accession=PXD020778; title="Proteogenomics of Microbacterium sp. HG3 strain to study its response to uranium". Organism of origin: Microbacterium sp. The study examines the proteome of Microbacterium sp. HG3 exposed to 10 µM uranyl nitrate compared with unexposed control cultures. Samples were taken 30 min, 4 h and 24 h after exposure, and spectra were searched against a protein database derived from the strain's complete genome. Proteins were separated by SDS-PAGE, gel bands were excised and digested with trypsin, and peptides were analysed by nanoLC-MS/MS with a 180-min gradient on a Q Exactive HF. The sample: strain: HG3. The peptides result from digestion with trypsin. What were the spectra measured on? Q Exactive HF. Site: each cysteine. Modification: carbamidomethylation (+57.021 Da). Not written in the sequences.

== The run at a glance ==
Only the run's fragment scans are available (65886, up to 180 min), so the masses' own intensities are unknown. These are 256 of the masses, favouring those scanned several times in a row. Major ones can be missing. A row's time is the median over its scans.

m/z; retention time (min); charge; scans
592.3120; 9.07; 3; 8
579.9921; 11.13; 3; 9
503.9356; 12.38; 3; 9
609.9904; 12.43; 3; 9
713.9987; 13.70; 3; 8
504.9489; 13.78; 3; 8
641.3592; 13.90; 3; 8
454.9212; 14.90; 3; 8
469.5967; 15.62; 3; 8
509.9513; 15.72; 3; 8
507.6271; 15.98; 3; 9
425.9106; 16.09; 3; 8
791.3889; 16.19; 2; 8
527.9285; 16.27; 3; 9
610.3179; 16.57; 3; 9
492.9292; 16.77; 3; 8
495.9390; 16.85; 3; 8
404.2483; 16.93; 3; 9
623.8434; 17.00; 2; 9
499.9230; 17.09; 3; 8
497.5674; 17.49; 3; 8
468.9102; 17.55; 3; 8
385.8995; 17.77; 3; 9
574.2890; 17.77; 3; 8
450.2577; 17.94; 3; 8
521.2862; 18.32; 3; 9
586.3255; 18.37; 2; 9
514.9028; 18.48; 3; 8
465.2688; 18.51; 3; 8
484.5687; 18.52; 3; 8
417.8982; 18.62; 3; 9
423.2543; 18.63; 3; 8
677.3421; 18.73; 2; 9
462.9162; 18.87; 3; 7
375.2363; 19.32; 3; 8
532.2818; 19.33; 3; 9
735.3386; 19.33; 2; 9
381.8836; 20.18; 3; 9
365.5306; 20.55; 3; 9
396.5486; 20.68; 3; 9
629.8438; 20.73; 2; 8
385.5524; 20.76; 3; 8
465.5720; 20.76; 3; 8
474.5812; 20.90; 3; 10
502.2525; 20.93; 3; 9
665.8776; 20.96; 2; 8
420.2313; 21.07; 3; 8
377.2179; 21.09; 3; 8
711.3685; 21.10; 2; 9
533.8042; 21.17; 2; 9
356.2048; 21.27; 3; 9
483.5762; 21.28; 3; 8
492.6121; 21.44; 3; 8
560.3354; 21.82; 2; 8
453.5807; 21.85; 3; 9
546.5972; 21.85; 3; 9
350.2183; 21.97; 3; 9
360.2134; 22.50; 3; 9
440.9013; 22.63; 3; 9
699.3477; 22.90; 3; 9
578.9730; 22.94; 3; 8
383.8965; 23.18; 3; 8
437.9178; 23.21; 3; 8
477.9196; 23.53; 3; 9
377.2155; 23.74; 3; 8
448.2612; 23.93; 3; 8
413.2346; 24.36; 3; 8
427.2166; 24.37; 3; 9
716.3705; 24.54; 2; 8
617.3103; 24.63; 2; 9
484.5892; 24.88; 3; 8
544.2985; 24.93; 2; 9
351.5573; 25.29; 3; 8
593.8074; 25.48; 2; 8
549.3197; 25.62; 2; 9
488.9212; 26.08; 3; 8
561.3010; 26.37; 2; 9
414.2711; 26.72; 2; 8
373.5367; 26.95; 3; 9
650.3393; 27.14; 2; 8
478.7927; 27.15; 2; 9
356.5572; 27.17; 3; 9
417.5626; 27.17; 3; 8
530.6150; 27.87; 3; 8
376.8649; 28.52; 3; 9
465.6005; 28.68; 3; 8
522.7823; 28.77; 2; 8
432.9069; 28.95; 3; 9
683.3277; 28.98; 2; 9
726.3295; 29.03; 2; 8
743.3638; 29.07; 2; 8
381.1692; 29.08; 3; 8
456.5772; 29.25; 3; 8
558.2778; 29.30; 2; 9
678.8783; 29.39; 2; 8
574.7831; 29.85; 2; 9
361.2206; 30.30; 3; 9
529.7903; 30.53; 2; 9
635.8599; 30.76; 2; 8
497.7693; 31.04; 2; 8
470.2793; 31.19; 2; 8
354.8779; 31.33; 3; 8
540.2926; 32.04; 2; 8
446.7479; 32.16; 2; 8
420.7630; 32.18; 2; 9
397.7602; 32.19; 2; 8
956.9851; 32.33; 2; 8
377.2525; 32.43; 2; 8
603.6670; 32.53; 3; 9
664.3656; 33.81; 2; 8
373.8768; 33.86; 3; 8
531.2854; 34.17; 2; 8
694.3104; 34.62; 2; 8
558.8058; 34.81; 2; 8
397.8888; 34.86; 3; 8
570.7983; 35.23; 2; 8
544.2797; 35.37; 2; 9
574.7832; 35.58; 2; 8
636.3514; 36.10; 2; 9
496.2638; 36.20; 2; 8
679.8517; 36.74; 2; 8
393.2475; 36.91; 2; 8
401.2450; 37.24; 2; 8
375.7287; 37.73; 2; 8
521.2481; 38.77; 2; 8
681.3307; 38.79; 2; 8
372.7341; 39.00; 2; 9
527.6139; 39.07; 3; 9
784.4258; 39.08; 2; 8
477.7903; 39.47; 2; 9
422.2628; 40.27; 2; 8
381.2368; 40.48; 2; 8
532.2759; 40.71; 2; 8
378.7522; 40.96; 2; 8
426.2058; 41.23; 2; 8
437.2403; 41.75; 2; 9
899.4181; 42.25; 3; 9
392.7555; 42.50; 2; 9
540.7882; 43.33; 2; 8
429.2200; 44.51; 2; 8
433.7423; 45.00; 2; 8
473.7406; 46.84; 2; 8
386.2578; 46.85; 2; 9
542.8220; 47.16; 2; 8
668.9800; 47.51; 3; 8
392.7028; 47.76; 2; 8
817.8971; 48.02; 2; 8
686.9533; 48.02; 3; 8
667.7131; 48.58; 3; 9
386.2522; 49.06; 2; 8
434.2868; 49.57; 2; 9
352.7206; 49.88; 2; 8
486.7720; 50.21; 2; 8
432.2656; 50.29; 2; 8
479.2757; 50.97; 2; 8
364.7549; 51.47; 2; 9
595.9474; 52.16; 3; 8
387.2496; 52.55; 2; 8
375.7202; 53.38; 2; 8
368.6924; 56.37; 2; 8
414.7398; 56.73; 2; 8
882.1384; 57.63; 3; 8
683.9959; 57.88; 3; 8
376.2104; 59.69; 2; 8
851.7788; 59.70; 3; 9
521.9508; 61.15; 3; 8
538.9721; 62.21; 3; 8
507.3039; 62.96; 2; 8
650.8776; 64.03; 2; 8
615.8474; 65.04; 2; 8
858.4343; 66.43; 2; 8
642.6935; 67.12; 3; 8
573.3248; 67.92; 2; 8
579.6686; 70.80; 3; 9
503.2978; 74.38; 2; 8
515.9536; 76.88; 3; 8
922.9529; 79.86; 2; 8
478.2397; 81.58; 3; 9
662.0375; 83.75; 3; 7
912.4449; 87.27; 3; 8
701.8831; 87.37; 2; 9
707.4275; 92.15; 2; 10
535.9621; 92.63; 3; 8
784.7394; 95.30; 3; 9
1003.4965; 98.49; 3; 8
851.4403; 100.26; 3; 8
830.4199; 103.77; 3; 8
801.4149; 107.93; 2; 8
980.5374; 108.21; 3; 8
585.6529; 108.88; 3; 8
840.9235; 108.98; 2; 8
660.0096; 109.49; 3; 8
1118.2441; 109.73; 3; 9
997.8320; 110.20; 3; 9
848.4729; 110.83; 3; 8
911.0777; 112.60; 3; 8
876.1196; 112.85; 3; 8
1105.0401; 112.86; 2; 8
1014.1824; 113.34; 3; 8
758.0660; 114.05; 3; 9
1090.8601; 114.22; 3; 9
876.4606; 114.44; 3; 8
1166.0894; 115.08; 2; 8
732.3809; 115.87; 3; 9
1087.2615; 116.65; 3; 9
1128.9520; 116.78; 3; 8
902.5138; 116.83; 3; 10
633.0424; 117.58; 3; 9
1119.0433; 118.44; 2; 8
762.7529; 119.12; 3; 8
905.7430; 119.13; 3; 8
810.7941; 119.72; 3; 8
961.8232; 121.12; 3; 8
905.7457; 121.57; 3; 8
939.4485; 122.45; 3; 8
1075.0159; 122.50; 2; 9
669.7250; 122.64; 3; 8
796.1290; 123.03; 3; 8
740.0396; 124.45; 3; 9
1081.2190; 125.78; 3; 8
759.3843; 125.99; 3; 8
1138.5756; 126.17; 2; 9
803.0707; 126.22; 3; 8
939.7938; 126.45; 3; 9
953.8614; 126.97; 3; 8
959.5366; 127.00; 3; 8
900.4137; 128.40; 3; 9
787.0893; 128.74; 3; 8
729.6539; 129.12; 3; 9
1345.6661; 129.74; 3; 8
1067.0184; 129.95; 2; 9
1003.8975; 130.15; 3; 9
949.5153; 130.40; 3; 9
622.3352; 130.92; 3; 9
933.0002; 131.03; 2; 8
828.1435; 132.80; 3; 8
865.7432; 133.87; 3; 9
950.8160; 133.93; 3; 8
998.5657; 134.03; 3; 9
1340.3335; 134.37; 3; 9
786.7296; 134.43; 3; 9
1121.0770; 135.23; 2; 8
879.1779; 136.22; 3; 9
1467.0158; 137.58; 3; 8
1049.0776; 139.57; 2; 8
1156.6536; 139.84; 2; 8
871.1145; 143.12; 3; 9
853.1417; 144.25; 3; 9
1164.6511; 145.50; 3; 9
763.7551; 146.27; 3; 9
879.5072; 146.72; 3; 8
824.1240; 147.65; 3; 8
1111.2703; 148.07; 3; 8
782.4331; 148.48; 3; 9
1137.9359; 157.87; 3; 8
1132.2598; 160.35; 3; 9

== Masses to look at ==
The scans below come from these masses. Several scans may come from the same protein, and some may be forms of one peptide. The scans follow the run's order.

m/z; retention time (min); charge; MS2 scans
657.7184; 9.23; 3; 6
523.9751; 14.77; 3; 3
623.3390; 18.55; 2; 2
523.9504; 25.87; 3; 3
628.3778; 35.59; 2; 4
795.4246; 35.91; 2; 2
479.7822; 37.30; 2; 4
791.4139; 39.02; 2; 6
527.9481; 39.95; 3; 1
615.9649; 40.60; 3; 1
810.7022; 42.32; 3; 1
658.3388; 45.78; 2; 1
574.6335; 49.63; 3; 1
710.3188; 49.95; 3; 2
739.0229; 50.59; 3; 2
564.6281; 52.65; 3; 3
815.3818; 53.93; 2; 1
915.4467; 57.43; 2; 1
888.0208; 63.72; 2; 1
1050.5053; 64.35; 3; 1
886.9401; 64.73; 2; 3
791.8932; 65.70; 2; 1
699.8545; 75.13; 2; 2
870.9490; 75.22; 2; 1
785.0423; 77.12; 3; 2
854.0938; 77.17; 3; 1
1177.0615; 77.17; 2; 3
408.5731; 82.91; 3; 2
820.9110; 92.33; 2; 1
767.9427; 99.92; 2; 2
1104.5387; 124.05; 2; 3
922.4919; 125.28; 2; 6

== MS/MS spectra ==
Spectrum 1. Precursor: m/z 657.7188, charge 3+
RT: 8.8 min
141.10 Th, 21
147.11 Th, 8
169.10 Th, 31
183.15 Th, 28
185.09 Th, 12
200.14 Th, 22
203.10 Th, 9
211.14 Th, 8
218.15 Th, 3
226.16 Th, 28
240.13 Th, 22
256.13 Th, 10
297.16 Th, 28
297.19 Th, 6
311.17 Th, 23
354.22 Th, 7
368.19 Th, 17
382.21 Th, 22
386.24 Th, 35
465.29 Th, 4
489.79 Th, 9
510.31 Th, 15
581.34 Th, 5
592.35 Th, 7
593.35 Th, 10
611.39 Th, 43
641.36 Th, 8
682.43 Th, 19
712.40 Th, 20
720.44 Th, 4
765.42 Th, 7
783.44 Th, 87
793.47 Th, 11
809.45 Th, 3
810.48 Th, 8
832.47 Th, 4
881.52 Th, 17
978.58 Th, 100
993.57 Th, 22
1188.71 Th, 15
Explained peaks: int(PA-28) 141.10, y1 147.11, int(PA) 169.10, int(PI-28) 183.15, b2-18 185.09, y2-18 200.14, b2 203.10, int(PI) 211.14, y2 218.15, int(KP) 226.16, int(PAA) 240.13, b3-18 256.13, int(PAQ) 297.16, int(AKP) 297.19, int(PAAA) 311.17, int(PAAAA) 382.21, y4 386.24, y10^2+ 489.79, b13^2+ 581.34, y6 611.39, b7 641.36, y7 682.43, b8 712.40, b9-18 765.42, b9 783.44, b17^2+ 793.47, y8 810.48, y9 881.52, y10 978.58, b11 993.57, y12 1188.71
Leading candidate: TTAKPAAAAPIPAQAPKPAAK - 0.99
Source protein: Multifunctional oxoglutarate decarboxylase/oxoglutarate dehydrogenase thiamine pyrophosphate-binding subunit/dihydrolipoyllysine-residue succinyltransferase subunit (NMQ05_11185, A0ACD4B2P6, Microbacterium maritypicum)

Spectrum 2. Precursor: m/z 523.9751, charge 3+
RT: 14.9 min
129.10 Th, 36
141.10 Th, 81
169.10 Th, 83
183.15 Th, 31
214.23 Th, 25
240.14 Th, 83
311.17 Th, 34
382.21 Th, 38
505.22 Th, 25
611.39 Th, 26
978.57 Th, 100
Against scan 1, the neutral mass is about 401.23 Da lighter. Shared peaks include that scan's y6 and y10. Moved by the same mass: that scan's b7 to 240.14 (b3 here), b8 to 311.17 (b4 here), b9 to 382.21 (b5 here).
Explained peaks: y1-18 129.10, a2 141.10, b2 169.10, b3 240.14, b4 311.17, b5 382.21, y6 611.39, y10 978.57
Leading candidate: PAAAAPIPAQAPKPAAK - 0.90
Source protein: Multifunctional oxoglutarate decarboxylase/oxoglutarate dehydrogenase thiamine pyrophosphate-binding subunit/dihydrolipoyllysine-residue succinyltransferase subunit (NMQ05_11185, A0ACD4B2P6, Microbacterium maritypicum)

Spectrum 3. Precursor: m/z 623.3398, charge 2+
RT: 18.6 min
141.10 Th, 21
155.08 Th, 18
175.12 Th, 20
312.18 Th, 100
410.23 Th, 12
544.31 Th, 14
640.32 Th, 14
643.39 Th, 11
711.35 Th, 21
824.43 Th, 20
Explained peaks: a2 141.10, int(PG) 155.08, y1 175.12, y2 312.18, y6 640.32, y7 711.35, y8 824.43
Leading candidate: APGPVLAAAADHR - 0.90
Source protein: N-acetylglucosamine-6-phosphate deacetylase (nagA, A0AAD3ZYK9, Microbacterium maritypicum)

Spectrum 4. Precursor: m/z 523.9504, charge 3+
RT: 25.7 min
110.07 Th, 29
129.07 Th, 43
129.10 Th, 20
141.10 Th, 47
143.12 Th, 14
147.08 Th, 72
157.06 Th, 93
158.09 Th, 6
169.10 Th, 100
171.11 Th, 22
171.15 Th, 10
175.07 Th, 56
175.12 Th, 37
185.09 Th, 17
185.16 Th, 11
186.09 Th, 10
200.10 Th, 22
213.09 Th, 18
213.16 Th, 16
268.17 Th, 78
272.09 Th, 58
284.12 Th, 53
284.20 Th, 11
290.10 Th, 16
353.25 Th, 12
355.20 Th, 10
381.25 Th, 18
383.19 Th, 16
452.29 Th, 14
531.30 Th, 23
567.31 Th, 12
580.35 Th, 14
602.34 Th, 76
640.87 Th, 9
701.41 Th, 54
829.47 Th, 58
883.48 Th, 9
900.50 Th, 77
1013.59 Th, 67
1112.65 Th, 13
Explained peaks: int(PA-28) 141.10, int(AV-28) 143.12, a2 147.08, b2-18 157.06, y1-17 158.09, int(PA) 169.10, int(AV) 171.11, b2 175.07, y1 175.12, int(DP-28) 185.09, int(VL-28) 185.16, int(AN) 186.09, int(AQ) 200.10, int(DP) 213.09, int(VL) 213.16, int(PAV) 268.17, b3-18 272.09, int(DPA) 284.12, int(AVL) 284.20, b3 290.10, int(PAVL) 381.25, int(DPAV) 383.19, int(PAVLA) 452.29, y4 531.30, int(PAVLAQ) 580.35, y5 602.34, y12^2+ 640.87, y6 701.41, y7 829.47, y8-17 883.48, y8 900.50, y9 1013.59, y10 1112.65
Leading candidate: SSDPAVLAQVANNKR - 0.99
Source protein: DEAD/DEAH box helicase (NMQ05_13525, A0ACD4B3P9, Microbacterium maritypicum)

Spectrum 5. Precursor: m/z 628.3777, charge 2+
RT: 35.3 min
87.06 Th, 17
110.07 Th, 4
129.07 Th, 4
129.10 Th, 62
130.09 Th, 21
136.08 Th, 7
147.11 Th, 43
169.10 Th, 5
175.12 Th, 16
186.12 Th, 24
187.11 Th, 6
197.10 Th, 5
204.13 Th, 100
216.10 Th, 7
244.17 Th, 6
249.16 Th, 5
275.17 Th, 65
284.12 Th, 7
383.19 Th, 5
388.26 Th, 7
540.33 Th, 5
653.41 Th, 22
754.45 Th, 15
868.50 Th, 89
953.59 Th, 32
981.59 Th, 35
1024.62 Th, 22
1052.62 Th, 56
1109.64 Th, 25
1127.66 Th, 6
Explained peaks: imm. N 87.06, int(AG) 129.07, y1-18 129.10, y1-17 130.09, y1 147.11, y2-18 186.12, y2-17 187.11, b2-17 197.10, y2 204.13, int(TN) 216.10, y3 275.17, y4 388.26, b5 540.33, b6 653.41, b7 754.45, b8 868.50, a9 953.59, b9 981.59, y10-18 1024.62, b10 1052.62, b11 1109.64
Leading candidate: GRLNVLTNIAGK - 0.99
Source protein: Multifunctional oxoglutarate decarboxylase/oxoglutarate dehydrogenase thiamine pyrophosphate-binding subunit/dihydrolipoyllysine-residue succinyltransferase subunit (NMQ05_11185, A0ACD4B2P6, Microbacterium maritypicum)

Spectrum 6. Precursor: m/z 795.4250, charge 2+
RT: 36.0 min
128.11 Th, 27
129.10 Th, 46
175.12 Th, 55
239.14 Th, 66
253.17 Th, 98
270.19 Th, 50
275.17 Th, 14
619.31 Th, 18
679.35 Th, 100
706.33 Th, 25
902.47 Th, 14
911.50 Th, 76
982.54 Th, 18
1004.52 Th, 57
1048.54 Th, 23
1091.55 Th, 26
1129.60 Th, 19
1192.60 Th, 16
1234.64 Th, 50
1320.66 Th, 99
Explained peaks: y1 175.12, b2-17 253.17, b2 270.19, y6 679.35, b9 911.50, b10 982.54, y9 1004.52, y10 1091.55, b11 1129.60, y11 1192.60, y13 1320.66
Leading candidate: LRGATSPVEAFTQGR - 0.99
Source protein: Multifunctional oxoglutarate decarboxylase/oxoglutarate dehydrogenase thiamine pyrophosphate-binding subunit/dihydrolipoyllysine-residue succinyltransferase subunit (NMQ05_11185, A0ACD4B2P6, Microbacterium maritypicum)

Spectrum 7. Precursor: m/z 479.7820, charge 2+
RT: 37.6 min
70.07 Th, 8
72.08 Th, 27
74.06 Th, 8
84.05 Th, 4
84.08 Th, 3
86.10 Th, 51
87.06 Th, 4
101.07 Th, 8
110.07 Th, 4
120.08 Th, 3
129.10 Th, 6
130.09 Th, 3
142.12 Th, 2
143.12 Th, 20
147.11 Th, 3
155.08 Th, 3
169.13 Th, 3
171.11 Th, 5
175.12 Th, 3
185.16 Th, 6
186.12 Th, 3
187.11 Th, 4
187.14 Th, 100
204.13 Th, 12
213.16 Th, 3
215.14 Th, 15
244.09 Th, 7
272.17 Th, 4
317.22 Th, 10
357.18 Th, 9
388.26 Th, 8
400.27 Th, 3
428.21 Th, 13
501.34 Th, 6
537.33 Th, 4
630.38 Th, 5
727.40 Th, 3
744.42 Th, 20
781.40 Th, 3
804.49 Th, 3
Explained peaks: a1 74.06, imm. E-18 84.05, imm. K-17 84.08, imm. L/I 86.10, imm. N 87.06, y1-18 129.10, y1-17 130.09, int(IG-28) 143.12, y1 147.11, int(IG) 171.11, y2-18 186.12, y2-17 187.11, a2 187.14, y2 204.13, b2 215.14, int(NE) 244.09, y3 317.22, int(LNE) 357.18, y4 388.26, int(NELA) 428.21, y5 501.34, y6 630.38, y7-17 727.40, y7 744.42
Leading candidate: TLNELAIGK - 0.99
Source protein: Multifunctional oxoglutarate decarboxylase/oxoglutarate dehydrogenase thiamine pyrophosphate-binding subunit/dihydrolipoyllysine-residue succinyltransferase subunit (NMQ05_11185, A0ACD4B2P6, Microbacterium maritypicum)

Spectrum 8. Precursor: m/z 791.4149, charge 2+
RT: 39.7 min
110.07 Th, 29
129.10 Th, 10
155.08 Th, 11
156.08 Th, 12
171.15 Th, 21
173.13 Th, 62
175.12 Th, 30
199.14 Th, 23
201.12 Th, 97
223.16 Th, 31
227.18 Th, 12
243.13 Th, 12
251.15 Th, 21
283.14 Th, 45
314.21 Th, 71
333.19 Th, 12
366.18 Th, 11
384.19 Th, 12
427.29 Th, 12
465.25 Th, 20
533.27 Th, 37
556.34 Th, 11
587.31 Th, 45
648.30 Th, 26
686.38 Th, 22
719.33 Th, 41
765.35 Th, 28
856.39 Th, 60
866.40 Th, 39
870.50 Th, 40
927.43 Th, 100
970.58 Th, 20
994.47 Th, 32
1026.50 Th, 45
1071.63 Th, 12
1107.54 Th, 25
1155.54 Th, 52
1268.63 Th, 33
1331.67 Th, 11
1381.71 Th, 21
Explained peaks: imm. H 110.07, a2 173.13, y1 175.12, b2 201.12, int(LL) 227.18, int(LE) 243.13, b3 314.21, y3 333.19, b4 427.29, y5 533.27, b5 556.34, y6 648.30, y7 719.33, y8 856.39, y9 927.43, y10 1026.50, y11 1155.54, y12 1268.63, y13 1381.71
Leading candidate: TVLLEVAHADAESAR - 0.99
Source protein: DEAD/DEAH box helicase (NMQ05_13525, A0ACD4B3P9, Microbacterium maritypicum)

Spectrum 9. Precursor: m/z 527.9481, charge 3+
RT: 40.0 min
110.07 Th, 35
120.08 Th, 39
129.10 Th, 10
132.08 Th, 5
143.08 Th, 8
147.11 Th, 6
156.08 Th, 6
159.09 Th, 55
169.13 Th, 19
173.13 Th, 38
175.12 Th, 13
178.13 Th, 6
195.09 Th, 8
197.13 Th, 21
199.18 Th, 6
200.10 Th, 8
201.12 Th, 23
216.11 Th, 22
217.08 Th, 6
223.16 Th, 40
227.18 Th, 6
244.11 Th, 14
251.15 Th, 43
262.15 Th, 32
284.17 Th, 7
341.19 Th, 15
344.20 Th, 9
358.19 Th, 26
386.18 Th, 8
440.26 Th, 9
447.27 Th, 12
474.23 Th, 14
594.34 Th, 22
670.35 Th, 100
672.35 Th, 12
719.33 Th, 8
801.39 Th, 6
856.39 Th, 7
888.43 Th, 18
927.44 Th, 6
Explained peaks: imm. H 110.07, imm. F 120.08, y1-18 129.10, y1 147.11, a2 223.16, b2 251.15, y2 284.17, y3 341.19, int(PVF) 344.20, y4 440.26, b4 447.27, b5 594.34, y6 672.35, y7 801.39, y8 888.43
Leading candidate: HIPVFVSETMVGHK via the M+1 peak - 0.90
Source protein: 30S ribosomal protein S19 (rpsS, A0ACD4B4A0, Microbacterium maritypicum)

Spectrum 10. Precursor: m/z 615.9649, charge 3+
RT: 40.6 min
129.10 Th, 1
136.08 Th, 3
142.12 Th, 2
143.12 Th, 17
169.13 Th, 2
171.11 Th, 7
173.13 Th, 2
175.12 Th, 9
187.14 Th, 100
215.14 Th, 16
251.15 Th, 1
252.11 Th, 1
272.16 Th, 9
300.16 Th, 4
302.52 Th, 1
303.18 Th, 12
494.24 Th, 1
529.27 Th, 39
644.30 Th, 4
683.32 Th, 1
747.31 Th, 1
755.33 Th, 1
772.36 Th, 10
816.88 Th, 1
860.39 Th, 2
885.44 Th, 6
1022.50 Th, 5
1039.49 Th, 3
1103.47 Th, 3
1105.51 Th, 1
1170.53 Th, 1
Explained peaks: imm. Y 136.08, int(LG-28) 143.12, int(LG) 171.11, y1 175.12, a2 187.14, b2 215.14, int(HI) 251.15, b3 272.16, int(GIE) 300.16, y2 303.18, int(HIQD) 494.24, y4 529.27, y5 644.30, y6-17 755.33, y6 772.36, y7 885.44, y8 1022.50
Leading candidate: TLGIEYM[Oxidation]HIQDPEQR - 0.99
Source protein: Multifunctional oxoglutarate decarboxylase/oxoglutarate dehydrogenase thiamine pyrophosphate-binding subunit/dihydrolipoyllysine-residue succinyltransferase subunit (NMQ05_11185, A0ACD4B2P6, Microbacterium maritypicum)

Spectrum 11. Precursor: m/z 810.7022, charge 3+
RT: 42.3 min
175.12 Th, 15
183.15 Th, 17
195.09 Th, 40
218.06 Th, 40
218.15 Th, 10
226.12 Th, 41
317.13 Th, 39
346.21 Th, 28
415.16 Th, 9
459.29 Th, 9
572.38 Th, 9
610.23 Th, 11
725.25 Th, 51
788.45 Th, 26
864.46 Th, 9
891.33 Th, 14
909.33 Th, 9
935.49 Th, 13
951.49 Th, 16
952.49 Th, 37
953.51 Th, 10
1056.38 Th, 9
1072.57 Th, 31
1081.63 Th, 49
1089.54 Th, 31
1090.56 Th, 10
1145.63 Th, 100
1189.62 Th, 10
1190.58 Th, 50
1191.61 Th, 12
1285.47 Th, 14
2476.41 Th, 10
Explained peaks: b2 195.09, y2 218.15, int(QP) 226.12, y3 346.21, y4 459.29, y5 572.38, b6 610.23, b7 725.25, y7 788.45, b9-18 891.33, b9 909.33, y8 935.49, b10 1056.38, y10-64 1081.63, y10 1145.63, b12 1285.47
Leading candidate: GHNEGDDPSM[Oxidation]TQPLM[Oxidation]TDLIQAK - 0.99
Source protein: Multifunctional oxoglutarate decarboxylase/oxoglutarate dehydrogenase thiamine pyrophosphate-binding subunit/dihydrolipoyllysine-residue succinyltransferase subunit (NMQ05_11185, A0ACD4B2P6, Microbacterium maritypicum)

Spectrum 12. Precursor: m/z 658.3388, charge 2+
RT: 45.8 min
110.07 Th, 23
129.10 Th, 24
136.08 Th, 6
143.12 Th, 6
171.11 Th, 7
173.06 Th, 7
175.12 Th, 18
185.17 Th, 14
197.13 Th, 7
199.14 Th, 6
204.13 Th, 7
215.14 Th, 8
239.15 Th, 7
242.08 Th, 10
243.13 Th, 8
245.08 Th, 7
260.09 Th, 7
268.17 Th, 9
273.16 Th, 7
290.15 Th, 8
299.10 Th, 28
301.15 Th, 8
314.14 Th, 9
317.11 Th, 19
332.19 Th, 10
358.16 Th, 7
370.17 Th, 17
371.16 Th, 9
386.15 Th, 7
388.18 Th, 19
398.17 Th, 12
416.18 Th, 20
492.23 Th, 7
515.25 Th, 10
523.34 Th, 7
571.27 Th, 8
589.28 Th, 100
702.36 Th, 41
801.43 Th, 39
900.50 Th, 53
Explained peaks: y1-18 129.10, b2 173.06, int(VV) 199.14, y2 204.13, b3-18 242.08, b3 260.09, b4-18 299.10, int(GSGV) 301.15, b4 317.11, y4 332.19, int(PCGA) 386.15, a5 388.18, b5-18 398.17, b5 416.18, y5 492.23, b6 515.25, y6 589.28, y7 702.36, y8 801.43, y9 900.50
Leading candidate: DGSGVVVLPCGAGK - 0.99
Source protein: DEAD/DEAH box helicase (NMQ05_13525, A0ACD4B3P9, Microbacterium maritypicum)

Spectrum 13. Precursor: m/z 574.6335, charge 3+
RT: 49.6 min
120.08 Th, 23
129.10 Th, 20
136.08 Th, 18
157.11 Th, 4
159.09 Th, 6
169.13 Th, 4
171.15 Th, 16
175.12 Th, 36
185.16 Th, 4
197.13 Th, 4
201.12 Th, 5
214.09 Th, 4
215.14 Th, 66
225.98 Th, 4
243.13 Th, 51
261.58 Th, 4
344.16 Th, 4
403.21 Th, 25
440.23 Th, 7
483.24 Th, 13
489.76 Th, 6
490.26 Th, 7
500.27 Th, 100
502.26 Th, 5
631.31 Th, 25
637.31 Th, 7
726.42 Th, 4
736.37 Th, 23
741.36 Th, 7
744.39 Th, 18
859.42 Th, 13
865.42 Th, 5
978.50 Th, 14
Explained peaks: y1-18 157.11, y1 175.12, a2 215.14, b2 243.13, y3 403.21, y4-17 483.24, b8^2+ 489.76, b8^2+ isotope 490.26, y4 500.27, y5 631.31, b6 726.42, y6 744.39, y7 859.42, b8 978.50
Leading candidate: LEVLRDHDLMPPMR - 0.99

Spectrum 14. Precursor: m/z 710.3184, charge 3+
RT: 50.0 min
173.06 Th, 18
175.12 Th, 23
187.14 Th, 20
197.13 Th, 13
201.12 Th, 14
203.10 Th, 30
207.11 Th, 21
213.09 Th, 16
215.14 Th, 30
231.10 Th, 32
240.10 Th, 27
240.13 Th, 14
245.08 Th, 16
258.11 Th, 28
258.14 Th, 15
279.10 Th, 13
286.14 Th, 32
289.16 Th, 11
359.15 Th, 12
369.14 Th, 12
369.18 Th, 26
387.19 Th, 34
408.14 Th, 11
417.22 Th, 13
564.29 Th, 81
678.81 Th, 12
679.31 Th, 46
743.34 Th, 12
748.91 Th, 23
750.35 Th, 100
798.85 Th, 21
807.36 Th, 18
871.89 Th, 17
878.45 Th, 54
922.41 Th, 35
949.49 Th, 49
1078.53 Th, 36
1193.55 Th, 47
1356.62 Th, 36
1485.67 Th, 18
Explained peaks: b2 173.06, y1 175.12, int(IT-28) 187.14, int(IT-18) 197.13, int(TE-28) 203.10, int(TE-18) 213.09, int(IT) 215.14, int(TE) 231.10, int(EQ-18) 240.10, int(DE) 245.08, int(EQ) 258.11, a3 258.14, int(YD) 279.10, b3 286.14, y2 289.16, int(TEQ) 359.15, b4 387.19, int(EYD) 408.14, y3 417.22, y4 564.29, y11^2+ 678.81, y5 679.31, y12^2+ 743.34, y6 750.35, y13-17^2+ 798.85, y13^2+ 807.36, y14^2+ 871.89, y7 878.45, y15^2+ 922.41, y8 949.49, y9 1078.53, y10 1193.55, y11 1356.62, y12 1485.67
Leading candidate: GDITEQEYDEAKADFQNR - 0.99
Source protein: Multifunctional oxoglutarate decarboxylase/oxoglutarate dehydrogenase thiamine pyrophosphate-binding subunit/dihydrolipoyllysine-residue succinyltransferase subunit (NMQ05_11185, A0ACD4B2P6, Microbacterium maritypicum)

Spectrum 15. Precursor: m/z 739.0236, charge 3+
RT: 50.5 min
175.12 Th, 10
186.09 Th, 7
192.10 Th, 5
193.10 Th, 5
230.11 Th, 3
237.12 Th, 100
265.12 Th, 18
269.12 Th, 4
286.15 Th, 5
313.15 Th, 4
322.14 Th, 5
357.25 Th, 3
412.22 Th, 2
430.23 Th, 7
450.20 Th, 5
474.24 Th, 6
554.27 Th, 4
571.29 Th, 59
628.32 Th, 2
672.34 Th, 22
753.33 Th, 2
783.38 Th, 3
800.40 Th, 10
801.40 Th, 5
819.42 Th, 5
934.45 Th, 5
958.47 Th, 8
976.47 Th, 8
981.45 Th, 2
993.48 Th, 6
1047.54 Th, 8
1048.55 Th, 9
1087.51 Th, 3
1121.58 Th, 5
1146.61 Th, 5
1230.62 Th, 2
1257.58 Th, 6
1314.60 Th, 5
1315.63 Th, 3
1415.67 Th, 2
Explained peaks: y1 175.12, int(GQ) 186.09, int(TQ) 230.11, a2 237.12, b2 265.12, int(PGN) 269.12, y5^2+ 286.15, b3 322.14, b4 450.20, y4 474.24, y5-17 554.27, y5 571.29, y6 672.34, y7-17 783.38, y7 800.40, y9 958.47, y10 1087.51, b10 1257.58, b11 1314.60, b12 1415.67
Leading candidate: TYGQVFREFEGTQTPGNQR - 0.99
Source protein: Multifunctional oxoglutarate decarboxylase/oxoglutarate dehydrogenase thiamine pyrophosphate-binding subunit/dihydrolipoyllysine-residue succinyltransferase subunit (NMQ05_11185, A0ACD4B2P6, Microbacterium maritypicum)

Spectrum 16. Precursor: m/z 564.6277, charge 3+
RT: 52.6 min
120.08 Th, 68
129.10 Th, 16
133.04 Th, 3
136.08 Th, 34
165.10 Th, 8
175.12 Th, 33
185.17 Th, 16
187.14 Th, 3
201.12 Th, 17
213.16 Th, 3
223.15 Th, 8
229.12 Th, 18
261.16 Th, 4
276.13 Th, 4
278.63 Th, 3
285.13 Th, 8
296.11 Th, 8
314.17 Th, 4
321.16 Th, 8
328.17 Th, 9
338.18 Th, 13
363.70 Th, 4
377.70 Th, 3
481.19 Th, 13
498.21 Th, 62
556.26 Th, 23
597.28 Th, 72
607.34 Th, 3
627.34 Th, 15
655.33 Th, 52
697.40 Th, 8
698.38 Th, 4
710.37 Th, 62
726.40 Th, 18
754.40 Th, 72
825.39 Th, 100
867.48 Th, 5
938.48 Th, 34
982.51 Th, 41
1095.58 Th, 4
Explained peaks: imm. F 120.08, imm. C(cam) 133.04, imm. Y 136.08, y1 175.12, int(VI-28) 185.17, int(ID-28) 201.12, int(VI) 213.16, int(ID) 229.12, b4^2+ 278.63, b2 285.13, int(DVV) 314.17, y2-17 321.16, b5^2+ 328.17, y2 338.18, b6^2+ 377.70, y3-17 481.19, y3 498.21, b4 556.26, y4 597.28, a5 627.34, b5 655.33, y5 710.37, a6 726.40, b6 754.40, y6 825.39, b7 867.48, y7 938.48, b8 982.51
Leading candidate: FHRDVVIDLVCYR - 0.99
Source protein: Multifunctional oxoglutarate decarboxylase/oxoglutarate dehydrogenase thiamine pyrophosphate-binding subunit/dihydrolipoyllysine-residue succinyltransferase subunit (NMQ05_11185, A0ACD4B2P6, Microbacterium maritypicum)

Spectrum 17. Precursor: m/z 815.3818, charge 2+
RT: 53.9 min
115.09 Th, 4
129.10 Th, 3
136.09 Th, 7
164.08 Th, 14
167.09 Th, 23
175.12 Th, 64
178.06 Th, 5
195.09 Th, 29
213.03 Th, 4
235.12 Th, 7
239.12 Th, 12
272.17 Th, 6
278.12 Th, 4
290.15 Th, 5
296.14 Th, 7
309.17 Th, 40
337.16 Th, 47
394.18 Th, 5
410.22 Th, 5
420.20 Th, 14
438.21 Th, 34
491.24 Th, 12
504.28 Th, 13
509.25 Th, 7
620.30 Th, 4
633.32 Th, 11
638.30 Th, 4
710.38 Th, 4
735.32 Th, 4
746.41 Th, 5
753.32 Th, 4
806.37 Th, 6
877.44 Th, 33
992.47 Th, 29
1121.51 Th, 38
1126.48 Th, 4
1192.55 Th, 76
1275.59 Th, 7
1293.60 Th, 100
Explained peaks: a2 115.09, int(GH-28) 167.09, y1 175.12, int(GH) 195.09, int(HT) 239.12, int(GHT-18) 278.12, y2 290.15, int(GHT) 296.14, a4 309.17, b4 337.16, a5 410.22, b5-18 420.20, b5 438.21, b6-18 491.24, y4 504.28, b6 509.25, y5 633.32, b7 638.30, y6 746.41, b8 753.32, prec-18^2+ 806.37, y7 877.44, y8 992.47, y9 1121.51, b11 1126.48, y10 1192.55, y11-18 1275.59, y11 1293.60
Leading candidate: AAGHTAEDMLETLDR - 0.99
Source protein: DEAD/DEAH box helicase (NMQ05_13525, A0ACD4B3P9, Microbacterium maritypicum)

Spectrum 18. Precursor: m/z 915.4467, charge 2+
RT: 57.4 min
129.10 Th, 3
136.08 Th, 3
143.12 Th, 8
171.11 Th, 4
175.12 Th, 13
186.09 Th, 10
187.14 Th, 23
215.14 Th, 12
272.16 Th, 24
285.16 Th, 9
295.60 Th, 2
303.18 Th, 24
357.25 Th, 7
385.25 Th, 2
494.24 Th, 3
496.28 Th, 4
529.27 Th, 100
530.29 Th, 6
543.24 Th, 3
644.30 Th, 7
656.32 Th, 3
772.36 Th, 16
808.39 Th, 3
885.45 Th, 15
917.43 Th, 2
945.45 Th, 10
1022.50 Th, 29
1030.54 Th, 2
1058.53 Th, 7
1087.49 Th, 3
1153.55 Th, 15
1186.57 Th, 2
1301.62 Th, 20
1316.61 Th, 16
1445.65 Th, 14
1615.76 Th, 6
Compared with scan 10, this peptide measures about 15.99 Da lighter. Recurring here: scan 10's b3, y1, y2, y4, y5, y6, y7 and y8.
Explained peaks: imm. Y 136.08, int(LG-28) 143.12, int(LG) 171.11, y1 175.12, a2 187.14, b2 215.14, b3 272.16, y2 303.18, a4 357.25, b4 385.25, int(HIQD) 494.24, b5-18 496.28, y4 529.27, y5 644.30, y6 772.36, b7 808.39, y7 885.45, b8 945.45, y8 1022.50, a9 1030.54, b9 1058.53, y9 1153.55, b11 1301.62, y10 1316.61, y11 1445.65, y13 1615.76
Leading candidate: TLGIEYMHIQDPEQR - 0.99
Source protein: Multifunctional oxoglutarate decarboxylase/oxoglutarate dehydrogenase thiamine pyrophosphate-binding subunit/dihydrolipoyllysine-residue succinyltransferase subunit (NMQ05_11185, A0ACD4B2P6, Microbacterium maritypicum)

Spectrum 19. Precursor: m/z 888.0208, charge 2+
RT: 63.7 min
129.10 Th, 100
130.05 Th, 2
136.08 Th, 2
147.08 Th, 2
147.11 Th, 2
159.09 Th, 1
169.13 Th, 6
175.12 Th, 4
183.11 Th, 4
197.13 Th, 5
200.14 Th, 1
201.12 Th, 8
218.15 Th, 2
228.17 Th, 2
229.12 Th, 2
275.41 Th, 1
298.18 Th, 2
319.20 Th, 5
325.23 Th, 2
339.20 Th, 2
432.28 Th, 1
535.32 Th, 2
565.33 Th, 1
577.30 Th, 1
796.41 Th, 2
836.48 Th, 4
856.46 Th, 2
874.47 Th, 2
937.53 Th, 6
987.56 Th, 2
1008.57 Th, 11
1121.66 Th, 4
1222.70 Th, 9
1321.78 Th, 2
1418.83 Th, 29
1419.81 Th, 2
Explained peaks: y1-18 129.10, imm. Y 136.08, y1 147.11, y2-18 200.14, a2 201.12, y2 218.15, b2 229.12, int(PVT) 298.18, y3 319.20, int(VKP) 325.23, b3-18 339.20, y4 432.28, b5-18 535.32, y7 836.48, y8 937.53, y9 1008.57, y10 1121.66, y11 1222.70, y12 1321.78, y13 1418.83
Leading candidate: EVKPVTIATYQILTAK - 0.99
Source protein: DEAD/DEAH box helicase (NMQ05_13525, A0ACD4B3P9, Microbacterium maritypicum)

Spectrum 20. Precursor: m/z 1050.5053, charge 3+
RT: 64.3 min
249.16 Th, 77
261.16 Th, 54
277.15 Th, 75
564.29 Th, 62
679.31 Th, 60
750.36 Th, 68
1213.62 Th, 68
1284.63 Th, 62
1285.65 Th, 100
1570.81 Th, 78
Explained peaks: a2 249.16, b2 277.15, y4 564.29, y5 679.31, y6 750.36
Leading candidate: LYTESLVGRGDITEQEYDEAKADFQNR via the M+2 peak - 0.60
Source protein: Multifunctional oxoglutarate decarboxylase/oxoglutarate dehydrogenase thiamine pyrophosphate-binding subunit/dihydrolipoyllysine-residue succinyltransferase subunit (NMQ05_11185, A0ACD4B2P6, Microbacterium maritypicum), if the peptide is right

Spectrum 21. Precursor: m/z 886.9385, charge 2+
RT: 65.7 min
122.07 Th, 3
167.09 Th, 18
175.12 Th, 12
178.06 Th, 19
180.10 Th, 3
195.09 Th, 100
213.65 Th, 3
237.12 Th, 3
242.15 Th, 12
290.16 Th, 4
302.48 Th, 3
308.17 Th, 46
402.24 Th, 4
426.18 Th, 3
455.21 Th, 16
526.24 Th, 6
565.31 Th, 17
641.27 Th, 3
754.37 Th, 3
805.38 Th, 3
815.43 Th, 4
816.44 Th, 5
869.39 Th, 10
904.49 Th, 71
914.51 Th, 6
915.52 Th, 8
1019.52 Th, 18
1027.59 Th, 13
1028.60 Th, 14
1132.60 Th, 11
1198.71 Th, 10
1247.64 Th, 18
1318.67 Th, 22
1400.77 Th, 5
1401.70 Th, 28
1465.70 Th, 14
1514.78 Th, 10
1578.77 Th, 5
Explained peaks: a2 167.09, y1 175.12, b2 195.09, b3-18 290.16, b3 308.17, y3 402.24, b8-18^2+ 426.18, b4 455.21, b5 526.24, y4 565.31, b6 641.27, b7 754.37, b8 869.39, y7 904.49, y8 1019.52, y9 1132.60, y10 1247.64, y11 1318.67, y12-64 1401.70, y12 1465.70, y13 1578.77
Leading candidate: GHLM[Oxidation]ADIDPLEYVQR - 0.99
Source protein: Multifunctional oxoglutarate decarboxylase/oxoglutarate dehydrogenase thiamine pyrophosphate-binding subunit/dihydrolipoyllysine-residue succinyltransferase subunit (NMQ05_11185, A0ACD4B2P6, Microbacterium maritypicum)

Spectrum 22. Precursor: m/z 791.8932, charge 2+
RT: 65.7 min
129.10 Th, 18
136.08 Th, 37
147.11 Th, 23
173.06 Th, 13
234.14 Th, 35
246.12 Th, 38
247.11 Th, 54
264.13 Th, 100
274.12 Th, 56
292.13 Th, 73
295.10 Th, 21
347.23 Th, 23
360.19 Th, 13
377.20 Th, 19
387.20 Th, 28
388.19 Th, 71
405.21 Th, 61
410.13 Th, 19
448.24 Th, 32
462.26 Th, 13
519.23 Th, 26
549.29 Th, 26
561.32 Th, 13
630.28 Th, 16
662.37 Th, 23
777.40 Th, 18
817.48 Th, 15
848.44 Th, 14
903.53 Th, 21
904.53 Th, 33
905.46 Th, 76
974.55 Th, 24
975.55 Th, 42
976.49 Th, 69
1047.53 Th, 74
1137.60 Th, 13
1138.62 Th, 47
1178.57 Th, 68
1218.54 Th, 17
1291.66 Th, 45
Explained peaks: y1-18 129.10, imm. Y 136.08, y1 147.11, y2 234.14, a2 264.13, b2-18 274.12, b2 292.13, y3 347.23, b3-18 387.20, b3-17 388.19, b3 405.21, y4 462.26, b4-17 519.23, y5 549.29, y6 662.37, y7 777.40, y8 848.44, y9 905.46, y10 976.49, y11 1047.53, y12 1178.57, b12-18 1218.54, y13 1291.66
Leading candidate: QYIMAAGADLSDISK - 0.99

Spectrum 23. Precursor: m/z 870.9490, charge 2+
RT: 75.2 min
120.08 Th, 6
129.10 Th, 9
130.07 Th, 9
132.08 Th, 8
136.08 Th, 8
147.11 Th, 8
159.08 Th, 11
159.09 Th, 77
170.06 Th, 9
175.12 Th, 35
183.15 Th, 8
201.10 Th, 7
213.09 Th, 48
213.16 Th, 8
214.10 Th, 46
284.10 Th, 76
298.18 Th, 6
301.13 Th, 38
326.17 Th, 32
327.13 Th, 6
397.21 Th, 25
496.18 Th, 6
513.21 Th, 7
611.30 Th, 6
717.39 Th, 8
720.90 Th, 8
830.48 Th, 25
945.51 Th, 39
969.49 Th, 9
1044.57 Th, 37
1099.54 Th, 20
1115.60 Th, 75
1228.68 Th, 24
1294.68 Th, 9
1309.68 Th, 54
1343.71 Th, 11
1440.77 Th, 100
Explained peaks: y1-18 129.10, y1 147.11, imm. W 159.09, int(PD) 213.09, b2-17 284.10, b2 301.13, int(PDI) 326.17, int(PDIA) 397.21, b4-17 496.18, b4 513.21, int(PDIAVD) 611.30, y6 717.39, y7 830.48, y8 945.51, y9 1044.57, y10 1115.60, y11 1228.68, y12 1343.71, y13 1440.77
Leading candidate: WNPDIAVDLAERVDK - 0.99
Source protein: Multifunctional oxoglutarate decarboxylase/oxoglutarate dehydrogenase thiamine pyrophosphate-binding subunit/dihydrolipoyllysine-residue succinyltransferase subunit (NMQ05_11185, A0ACD4B2P6, Microbacterium maritypicum)

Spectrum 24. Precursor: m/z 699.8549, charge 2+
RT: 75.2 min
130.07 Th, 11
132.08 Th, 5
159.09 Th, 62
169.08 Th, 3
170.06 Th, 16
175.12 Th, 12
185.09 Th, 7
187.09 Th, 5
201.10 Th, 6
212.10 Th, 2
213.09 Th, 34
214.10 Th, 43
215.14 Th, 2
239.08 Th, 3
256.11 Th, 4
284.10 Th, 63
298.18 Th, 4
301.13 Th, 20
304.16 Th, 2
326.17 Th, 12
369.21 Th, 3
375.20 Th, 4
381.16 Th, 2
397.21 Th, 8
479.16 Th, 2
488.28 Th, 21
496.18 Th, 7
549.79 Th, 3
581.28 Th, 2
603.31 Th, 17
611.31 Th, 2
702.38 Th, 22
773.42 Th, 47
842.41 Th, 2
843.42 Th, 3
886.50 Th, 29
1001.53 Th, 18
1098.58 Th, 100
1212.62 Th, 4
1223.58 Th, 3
Compared with scan 23, this peptide measures about 342.19 Da lighter. The peaks in common include that scan's b2. Shifted by that mass: that scan's y6 to 375.20 (y3 here), y7 to 488.28 (y4 here), y8 to 603.31 (y5 here), y9 to 702.38 (y6 here), y10 to 773.42 (y7 here).
Explained peaks: imm. W 159.09, y1 175.12, int(PD-28) 185.09, int(NP) 212.10, int(PD) 213.09, b2-17 284.10, b2 301.13, y2 304.16, int(PDI) 326.17, y3 375.20, b3-17 381.16, int(PDIA) 397.21, y4 488.28, b4-17 496.18, y10^2+ 549.79, y5 603.31, int(PDIAVD) 611.31, y6 702.38, y7 773.42, y8 886.50, y9 1001.53, y10 1098.58, y11 1212.62
Leading candidate: WNPDIAVDLAER - 0.99
Source protein: Multifunctional oxoglutarate decarboxylase/oxoglutarate dehydrogenase thiamine pyrophosphate-binding subunit/dihydrolipoyllysine-residue succinyltransferase subunit (NMQ05_11185, A0ACD4B2P6, Microbacterium maritypicum)

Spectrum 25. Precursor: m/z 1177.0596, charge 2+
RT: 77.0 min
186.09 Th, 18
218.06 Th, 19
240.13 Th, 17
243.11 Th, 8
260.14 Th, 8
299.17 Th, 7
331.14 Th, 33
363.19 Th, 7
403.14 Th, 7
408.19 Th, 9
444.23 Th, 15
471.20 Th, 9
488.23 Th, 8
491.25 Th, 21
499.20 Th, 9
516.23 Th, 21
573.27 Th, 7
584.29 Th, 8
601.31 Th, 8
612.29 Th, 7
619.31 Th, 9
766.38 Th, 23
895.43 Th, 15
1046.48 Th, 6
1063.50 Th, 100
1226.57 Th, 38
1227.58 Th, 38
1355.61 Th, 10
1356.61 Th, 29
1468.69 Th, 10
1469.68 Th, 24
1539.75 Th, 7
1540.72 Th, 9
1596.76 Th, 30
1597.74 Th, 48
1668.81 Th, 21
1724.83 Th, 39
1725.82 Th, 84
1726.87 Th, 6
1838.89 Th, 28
Explained peaks: b2 186.09, int(GC) 218.06, b3 243.11, int(IGAG) 299.17, int(GCI) 331.14, y3 363.19, b4 403.14, int(GCII) 444.23, a5 488.23, y5 491.25, b5-17 499.20, b5 516.23, int(PAEFQ) 573.27, b6-17 612.29, y6 619.31, y7 766.38, y8 895.43, y10-17 1046.48, y10 1063.50, y11 1226.57, y11 isotope 1227.58, y12 1355.61, y13 1468.69, y14 1539.75, y15 1596.76, y17 1724.83
Leading candidate: GQGCIIGAGALEYPAEFQGASEK - 0.99
Source protein: Multifunctional oxoglutarate decarboxylase/oxoglutarate dehydrogenase thiamine pyrophosphate-binding subunit/dihydrolipoyllysine-residue succinyltransferase subunit (NMQ05_11185, A0ACD4B2P6, Microbacterium maritypicum)

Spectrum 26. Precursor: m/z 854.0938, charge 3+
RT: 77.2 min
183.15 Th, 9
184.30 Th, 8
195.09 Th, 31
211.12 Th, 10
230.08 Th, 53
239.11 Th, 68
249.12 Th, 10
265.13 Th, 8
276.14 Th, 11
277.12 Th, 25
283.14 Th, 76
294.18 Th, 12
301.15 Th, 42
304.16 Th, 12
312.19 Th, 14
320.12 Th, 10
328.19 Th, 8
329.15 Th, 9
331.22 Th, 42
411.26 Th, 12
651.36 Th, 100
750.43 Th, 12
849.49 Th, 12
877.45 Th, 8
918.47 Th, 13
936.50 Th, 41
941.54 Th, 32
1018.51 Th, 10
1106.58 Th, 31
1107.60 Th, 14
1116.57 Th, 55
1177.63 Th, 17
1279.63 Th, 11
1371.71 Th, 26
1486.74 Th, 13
Explained peaks: b3 230.08, a4 301.15, y2 304.16, int(VID) 328.19, b4 329.15, y5 651.36, y6 750.43, y7 849.49, y9 1106.58, y20^2+ 1116.57, y10 1177.63, y12 1371.71, y13 1486.74
Leading candidate: GDGVFESIGVIDGHAQEVVPHLER - 0.90

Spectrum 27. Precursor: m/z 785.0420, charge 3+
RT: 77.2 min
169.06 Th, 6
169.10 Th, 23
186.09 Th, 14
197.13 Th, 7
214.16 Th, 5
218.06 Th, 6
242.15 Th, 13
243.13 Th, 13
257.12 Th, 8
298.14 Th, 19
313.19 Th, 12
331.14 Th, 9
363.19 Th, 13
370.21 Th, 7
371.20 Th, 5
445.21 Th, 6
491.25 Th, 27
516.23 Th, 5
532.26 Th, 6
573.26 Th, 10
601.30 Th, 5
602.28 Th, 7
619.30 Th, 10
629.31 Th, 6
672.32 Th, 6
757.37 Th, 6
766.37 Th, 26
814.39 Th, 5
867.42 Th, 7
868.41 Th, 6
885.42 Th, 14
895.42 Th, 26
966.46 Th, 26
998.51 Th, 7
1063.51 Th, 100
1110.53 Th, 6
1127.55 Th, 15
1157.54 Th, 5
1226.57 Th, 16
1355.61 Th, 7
The same neutral mass as scan 25, at another charge and at about the same time. Recurring here: scan 25's y3, y5, y6, y7, y8, y10, y11 and y12.
Explained peaks: b2-17 169.06, int(PA) 169.10, b2 186.09, int(GC) 218.06, int(IGA) 242.15, int(LE) 243.13, int(QGA) 257.12, int(PAE) 298.14, int(AGAL) 313.19, int(GCI) 331.14, y3 363.19, int(PAEF) 445.21, y5 491.25, b5 516.23, y10^2+ 532.26, int(PAEFQ) 573.26, y6-18 601.30, y6-17 602.28, y6 619.30, b6 629.31, b8 757.37, y7 766.37, b9 814.39, b10-18 867.42, b10-17 868.41, b10 885.42, y8 895.42, y9 966.46, b11 998.51, y10 1063.51, b12-17 1110.53, b12 1127.55, y11 1226.57, y12 1355.61
Leading candidate: GQGCIIGAGALEYPAEFQGASEK - 0.99
Source protein: Multifunctional oxoglutarate decarboxylase/oxoglutarate dehydrogenase thiamine pyrophosphate-binding subunit/dihydrolipoyllysine-residue succinyltransferase subunit (NMQ05_11185, A0ACD4B2P6, Microbacterium maritypicum)

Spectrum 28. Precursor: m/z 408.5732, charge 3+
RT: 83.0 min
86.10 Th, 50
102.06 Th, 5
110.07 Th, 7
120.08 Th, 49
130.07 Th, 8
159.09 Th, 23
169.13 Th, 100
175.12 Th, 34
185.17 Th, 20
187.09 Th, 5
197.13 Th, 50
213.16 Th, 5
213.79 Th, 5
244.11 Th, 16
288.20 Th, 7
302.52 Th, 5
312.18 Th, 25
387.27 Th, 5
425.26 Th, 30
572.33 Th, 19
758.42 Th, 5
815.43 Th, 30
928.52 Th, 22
Explained peaks: imm. L/I 86.10, imm. H 110.07, imm. F 120.08, imm. W 159.09, a2 169.13, y1 175.12, int(VL-28) 185.17, b2 197.13, int(VL) 213.16, int(GW) 244.11, y2 312.18, y3 425.26, y4 572.33, y5 758.42, y6 815.43, y7 928.52
Leading candidate: VPVLGWFLHR - 0.99
Source protein: Lysophospholipid acyltransferase family protein (PWF71_09120, A0AAJ5SGR9, Microbacterium maritypicum)

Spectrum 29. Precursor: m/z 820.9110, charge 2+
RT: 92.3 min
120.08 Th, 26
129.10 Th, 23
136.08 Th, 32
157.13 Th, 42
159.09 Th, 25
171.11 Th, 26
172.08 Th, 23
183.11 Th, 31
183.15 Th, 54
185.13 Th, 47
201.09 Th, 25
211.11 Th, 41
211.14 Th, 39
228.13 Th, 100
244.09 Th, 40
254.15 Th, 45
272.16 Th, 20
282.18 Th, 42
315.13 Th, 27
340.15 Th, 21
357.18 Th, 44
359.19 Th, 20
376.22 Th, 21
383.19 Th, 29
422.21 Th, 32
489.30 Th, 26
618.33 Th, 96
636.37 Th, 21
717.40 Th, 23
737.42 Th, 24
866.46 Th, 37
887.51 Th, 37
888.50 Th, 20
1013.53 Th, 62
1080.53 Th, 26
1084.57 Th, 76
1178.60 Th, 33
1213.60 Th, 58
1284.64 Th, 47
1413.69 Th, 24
Explained peaks: imm. F 120.08, y1-18 129.10, int(EA) 201.09, b2-17 211.11, b2 228.13, int(NE) 244.09, int(NEA) 315.13, b3-17 340.15, b3 357.18, y3-17 359.19, y3 376.22, y4 489.30, y5 636.37, y6 737.42, y7 866.46, y8 1013.53, y9 1084.57, y10 1213.60, y11 1284.64, y12 1413.69
Leading candidate: LNEAEAFETFLQTK - 0.99
Source protein: Multifunctional oxoglutarate decarboxylase/oxoglutarate dehydrogenase thiamine pyrophosphate-binding subunit/dihydrolipoyllysine-residue succinyltransferase subunit (NMQ05_11185, A0ACD4B2P6, Microbacterium maritypicum)
Further peaks fit a co-eluting peptide: VATVAWANHEVPLALGIVPVGMSK [z=3] - b2 171.11, b3 272.16, y4 422.21, y6 618.33, y7 717.40, y9 887.51, b11 1178.60

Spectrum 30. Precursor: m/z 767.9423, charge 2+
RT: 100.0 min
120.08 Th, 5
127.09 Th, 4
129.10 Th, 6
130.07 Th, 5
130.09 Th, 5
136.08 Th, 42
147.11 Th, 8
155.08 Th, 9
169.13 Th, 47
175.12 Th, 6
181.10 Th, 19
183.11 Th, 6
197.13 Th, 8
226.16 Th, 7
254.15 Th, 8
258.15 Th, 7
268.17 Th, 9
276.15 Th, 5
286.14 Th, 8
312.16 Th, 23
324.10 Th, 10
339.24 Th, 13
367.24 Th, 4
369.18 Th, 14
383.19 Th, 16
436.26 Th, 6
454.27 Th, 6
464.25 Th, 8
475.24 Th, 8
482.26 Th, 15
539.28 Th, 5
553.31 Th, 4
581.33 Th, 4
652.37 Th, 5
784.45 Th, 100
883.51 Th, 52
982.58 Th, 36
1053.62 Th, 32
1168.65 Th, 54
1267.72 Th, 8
Explained peaks: int(GP-28) 127.09, int(GP) 155.08, int(PV-28) 169.13, y1 175.12, int(PV) 197.13, int(GPV) 254.15, b3 268.17, int(VDA) 286.14, int(PVD) 312.16, a4 339.24, b4 367.24, int(GPVD) 369.18, int(PVDA) 383.19, a5 454.27, b5-18 464.25, y4 475.24, b5 482.26, int(PVDAVV) 581.33, b7 652.37, y7 784.45, y8 883.51, y9 982.58, y10 1053.62, y11 1168.65, y12 1267.72
Leading candidate: LGPVDAVVPLVGGWR - 0.98
Source protein: SDR family oxidoreductase (F6W70_02640, A0AAD3X320, Microbacterium maritypicum)

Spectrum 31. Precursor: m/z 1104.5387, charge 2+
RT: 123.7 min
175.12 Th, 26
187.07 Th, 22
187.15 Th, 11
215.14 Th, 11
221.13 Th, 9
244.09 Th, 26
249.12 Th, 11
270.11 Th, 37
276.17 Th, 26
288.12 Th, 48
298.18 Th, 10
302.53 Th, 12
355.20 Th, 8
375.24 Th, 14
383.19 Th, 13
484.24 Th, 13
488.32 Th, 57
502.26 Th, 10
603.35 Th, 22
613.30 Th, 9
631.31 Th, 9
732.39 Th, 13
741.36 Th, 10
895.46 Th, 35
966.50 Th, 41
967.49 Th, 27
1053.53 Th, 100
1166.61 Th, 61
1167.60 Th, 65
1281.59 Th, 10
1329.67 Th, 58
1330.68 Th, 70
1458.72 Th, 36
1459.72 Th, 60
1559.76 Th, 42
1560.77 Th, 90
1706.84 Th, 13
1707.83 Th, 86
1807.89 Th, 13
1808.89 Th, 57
Explained peaks: y1 175.12, b2 187.07, int(TL-28) 187.15, int(TL) 215.14, int(TF-28) 221.13, int(TF) 249.12, b3-18 270.11, y2 276.17, b3 288.12, y3 375.24, b4-18 383.19, b5-18 484.24, y4 488.32, b5 502.26, y5 603.35, b6-18 631.31, y6 732.39, y7 895.46, y8 966.50, y9 1053.53, y10 1166.61, y10 isotope 1167.60, y11 1329.67, y11 isotope 1330.68, y12 1458.72, y12 isotope 1459.72, y13 1559.76, y14 1706.84, y15 1807.89
Leading candidate: ADTLTFTEYLSAYEDLVTR - 0.99
Source protein: Multifunctional oxoglutarate decarboxylase/oxoglutarate dehydrogenase thiamine pyrophosphate-binding subunit/dihydrolipoyllysine-residue succinyltransferase subunit (NMQ05_11185, A0ACD4B2P6, Microbacterium maritypicum)

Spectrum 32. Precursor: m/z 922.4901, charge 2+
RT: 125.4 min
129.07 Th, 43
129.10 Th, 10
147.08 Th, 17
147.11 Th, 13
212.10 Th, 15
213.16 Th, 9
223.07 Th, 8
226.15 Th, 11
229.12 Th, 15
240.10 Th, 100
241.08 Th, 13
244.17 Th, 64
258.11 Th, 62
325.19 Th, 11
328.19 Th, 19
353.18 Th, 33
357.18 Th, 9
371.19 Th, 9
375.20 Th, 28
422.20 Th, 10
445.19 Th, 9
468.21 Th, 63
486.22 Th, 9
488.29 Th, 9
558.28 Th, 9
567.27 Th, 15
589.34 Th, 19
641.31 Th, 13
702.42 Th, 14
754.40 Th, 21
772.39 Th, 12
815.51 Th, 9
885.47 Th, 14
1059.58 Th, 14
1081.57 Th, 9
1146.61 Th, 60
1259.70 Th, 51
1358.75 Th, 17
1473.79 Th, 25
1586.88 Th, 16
Explained peaks: y1-18 129.10, y1 147.11, int(VL) 213.16, y2-18 226.15, int(LD) 229.12, b2-18 240.10, b2-17 241.08, y2 244.17, b2 258.11, int(LDV) 328.19, b3-18 353.18, int(QLD) 357.18, b3 371.19, y3 375.20, int(LSDE) 445.19, b4-18 468.21, b4 486.22, y4 488.29, b5-18 567.27, y5 589.34, y6 702.42, y7 815.51, y9 1059.58, y10 1146.61, y11 1259.70, y12 1358.75, y13 1473.79, y14 1586.88
Leading candidate: EQLDVLSDEILTLMPK - 0.99

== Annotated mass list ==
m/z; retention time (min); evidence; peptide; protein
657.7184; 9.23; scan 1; TTAKPAAAAPIPAQAPKPAAK; Multifunctional oxoglutarate decarboxylase/oxoglutarate dehydrogenase thiamine pyrophosphate-binding subunit/dihydrolipoyllysine-residue succinyltransferase subunit (A0ACD4B2P6)
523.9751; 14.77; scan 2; PAAAAPIPAQAPKPAAK; Multifunctional oxoglutarate decarboxylase/oxoglutarate dehydrogenase thiamine pyrophosphate-binding subunit/dihydrolipoyllysine-residue succinyltransferase subunit (A0ACD4B2P6)
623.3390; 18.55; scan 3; APGPVLAAAADHR; nagA
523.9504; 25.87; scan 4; SSDPAVLAQVANNKR; DEAD/DEAH box helicase (A0ACD4B3P9)
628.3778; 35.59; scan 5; GRLNVLTNIAGK; Multifunctional oxoglutarate decarboxylase/oxoglutarate dehydrogenase thiamine pyrophosphate-binding subunit/dihydrolipoyllysine-residue succinyltransferase subunit (A0ACD4B2P6)
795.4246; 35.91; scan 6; LRGATSPVEAFTQGR; Multifunctional oxoglutarate decarboxylase/oxoglutarate dehydrogenase thiamine pyrophosphate-binding subunit/dihydrolipoyllysine-residue succinyltransferase subunit (A0ACD4B2P6)
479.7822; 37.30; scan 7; TLNELAIGK; Multifunctional oxoglutarate decarboxylase/oxoglutarate dehydrogenase thiamine pyrophosphate-binding subunit/dihydrolipoyllysine-residue succinyltransferase subunit (A0ACD4B2P6)
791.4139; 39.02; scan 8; TVLLEVAHADAESAR; DEAD/DEAH box helicase (A0ACD4B3P9)
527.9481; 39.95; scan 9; HIPVFVSETMVGHK via the M+1 peak; rpsS
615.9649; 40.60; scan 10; TLGIEYM[Oxidation]HIQDPEQR; Multifunctional oxoglutarate decarboxylase/oxoglutarate dehydrogenase thiamine pyrophosphate-binding subunit/dihydrolipoyllysine-residue succinyltransferase subunit (A0ACD4B2P6)
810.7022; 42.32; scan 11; GHNEGDDPSM[Oxidation]TQPLM[Oxidation]TDLIQAK; Multifunctional oxoglutarate decarboxylase/oxoglutarate dehydrogenase thiamine pyrophosphate-binding subunit/dihydrolipoyllysine-residue succinyltransferase subunit (A0ACD4B2P6)
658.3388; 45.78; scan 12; DGSGVVVLPCGAGK; DEAD/DEAH box helicase (A0ACD4B3P9)
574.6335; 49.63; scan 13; LEVLRDHDLMPPMR; -
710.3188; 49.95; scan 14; GDITEQEYDEAKADFQNR; Multifunctional oxoglutarate decarboxylase/oxoglutarate dehydrogenase thiamine pyrophosphate-binding subunit/dihydrolipoyllysine-residue succinyltransferase subunit (A0ACD4B2P6)
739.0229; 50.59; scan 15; TYGQVFREFEGTQTPGNQR; Multifunctional oxoglutarate decarboxylase/oxoglutarate dehydrogenase thiamine pyrophosphate-binding subunit/dihydrolipoyllysine-residue succinyltransferase subunit (A0ACD4B2P6)
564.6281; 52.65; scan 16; FHRDVVIDLVCYR; Multifunctional oxoglutarate decarboxylase/oxoglutarate dehydrogenase thiamine pyrophosphate-binding subunit/dihydrolipoyllysine-residue succinyltransferase subunit (A0ACD4B2P6)
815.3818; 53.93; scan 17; AAGHTAEDMLETLDR; DEAD/DEAH box helicase (A0ACD4B3P9)
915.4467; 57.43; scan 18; TLGIEYMHIQDPEQR; Multifunctional oxoglutarate decarboxylase/oxoglutarate dehydrogenase thiamine pyrophosphate-binding subunit/dihydrolipoyllysine-residue succinyltransferase subunit (A0ACD4B2P6)
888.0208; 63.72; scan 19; EVKPVTIATYQILTAK; DEAD/DEAH box helicase (A0ACD4B3P9)
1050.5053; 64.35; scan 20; LYTESLVGRGDITEQEYDEAKADFQNR via the M+2 peak (uncertain); Multifunctional oxoglutarate decarboxylase/oxoglutarate dehydrogenase thiamine pyrophosphate-binding subunit/dihydrolipoyllysine-residue succinyltransferase subunit (A0ACD4B2P6), if the peptide is right
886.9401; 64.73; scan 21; GHLM[Oxidation]ADIDPLEYVQR; Multifunctional oxoglutarate decarboxylase/oxoglutarate dehydrogenase thiamine pyrophosphate-binding subunit/dihydrolipoyllysine-residue succinyltransferase subunit (A0ACD4B2P6)
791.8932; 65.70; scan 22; QYIMAAGADLSDISK; -
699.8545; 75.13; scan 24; WNPDIAVDLAER; Multifunctional oxoglutarate decarboxylase/oxoglutarate dehydrogenase thiamine pyrophosphate-binding subunit/dihydrolipoyllysine-residue succinyltransferase subunit (A0ACD4B2P6)
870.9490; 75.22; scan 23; WNPDIAVDLAERVDK; Multifunctional oxoglutarate decarboxylase/oxoglutarate dehydrogenase thiamine pyrophosphate-binding subunit/dihydrolipoyllysine-residue succinyltransferase subunit (A0ACD4B2P6)
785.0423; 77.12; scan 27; GQGCIIGAGALEYPAEFQGASEK; Multifunctional oxoglutarate decarboxylase/oxoglutarate dehydrogenase thiamine pyrophosphate-binding subunit/dihydrolipoyllysine-residue succinyltransferase subunit (A0ACD4B2P6)
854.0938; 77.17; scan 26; GDGVFESIGVIDGHAQEVVPHLER; -
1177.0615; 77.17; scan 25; GQGCIIGAGALEYPAEFQGASEK; Multifunctional oxoglutarate decarboxylase/oxoglutarate dehydrogenase thiamine pyrophosphate-binding subunit/dihydrolipoyllysine-residue succinyltransferase subunit (A0ACD4B2P6)
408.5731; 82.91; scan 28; VPVLGWFLHR; Lysophospholipid acyltransferase family protein (A0AAJ5SGR9)
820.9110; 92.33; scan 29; LNEAEAFETFLQTK; Multifunctional oxoglutarate decarboxylase/oxoglutarate dehydrogenase thiamine pyrophosphate-binding subunit/dihydrolipoyllysine-residue succinyltransferase subunit (A0ACD4B2P6)
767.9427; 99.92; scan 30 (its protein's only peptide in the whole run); LGPVDAVVPLVGGWR; SDR family oxidoreductase (A0AAD3X320) (rests on one peptide)
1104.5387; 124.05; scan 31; ADTLTFTEYLSAYEDLVTR; Multifunctional oxoglutarate decarboxylase/oxoglutarate dehydrogenase thiamine pyrophosphate-binding subunit/dihydrolipoyllysine-residue succinyltransferase subunit (A0ACD4B2P6)
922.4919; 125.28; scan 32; EQLDVLSDEILTLMPK; -

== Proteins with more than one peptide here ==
- Scans 1, 2, 5, 6, 7, 10, 11, 14, 15, 16, 18, 21, 23, 24, 25, 27, 29 and 31: 16 peptides of Multifunctional oxoglutarate decarboxylase/oxoglutarate dehydrogenase thiamine pyrophosphate-binding subunit/dihydrolipoyllysine-residue succinyltransferase subunit (NMQ05_11185, A0ACD4B2P6, Microbacterium maritypicum). These scans cover residues 84-104, 236-254, 290-321, 373-387, 402-416, 464-478, 504-517, 559-589, 742-754, 757-778, 793-810 and 1081-1095 of its 1228 residues. Scan 20 may belong here too.
- Scans 4, 8, 12, 17 and 19: 5 peptides of DEAD/DEAH box helicase (NMQ05_13525, A0ACD4B3P9, Microbacterium maritypicum). These scans cover residues 13-27, 58-72, 110-124, 196-209 and 261-276 of its 546 residues.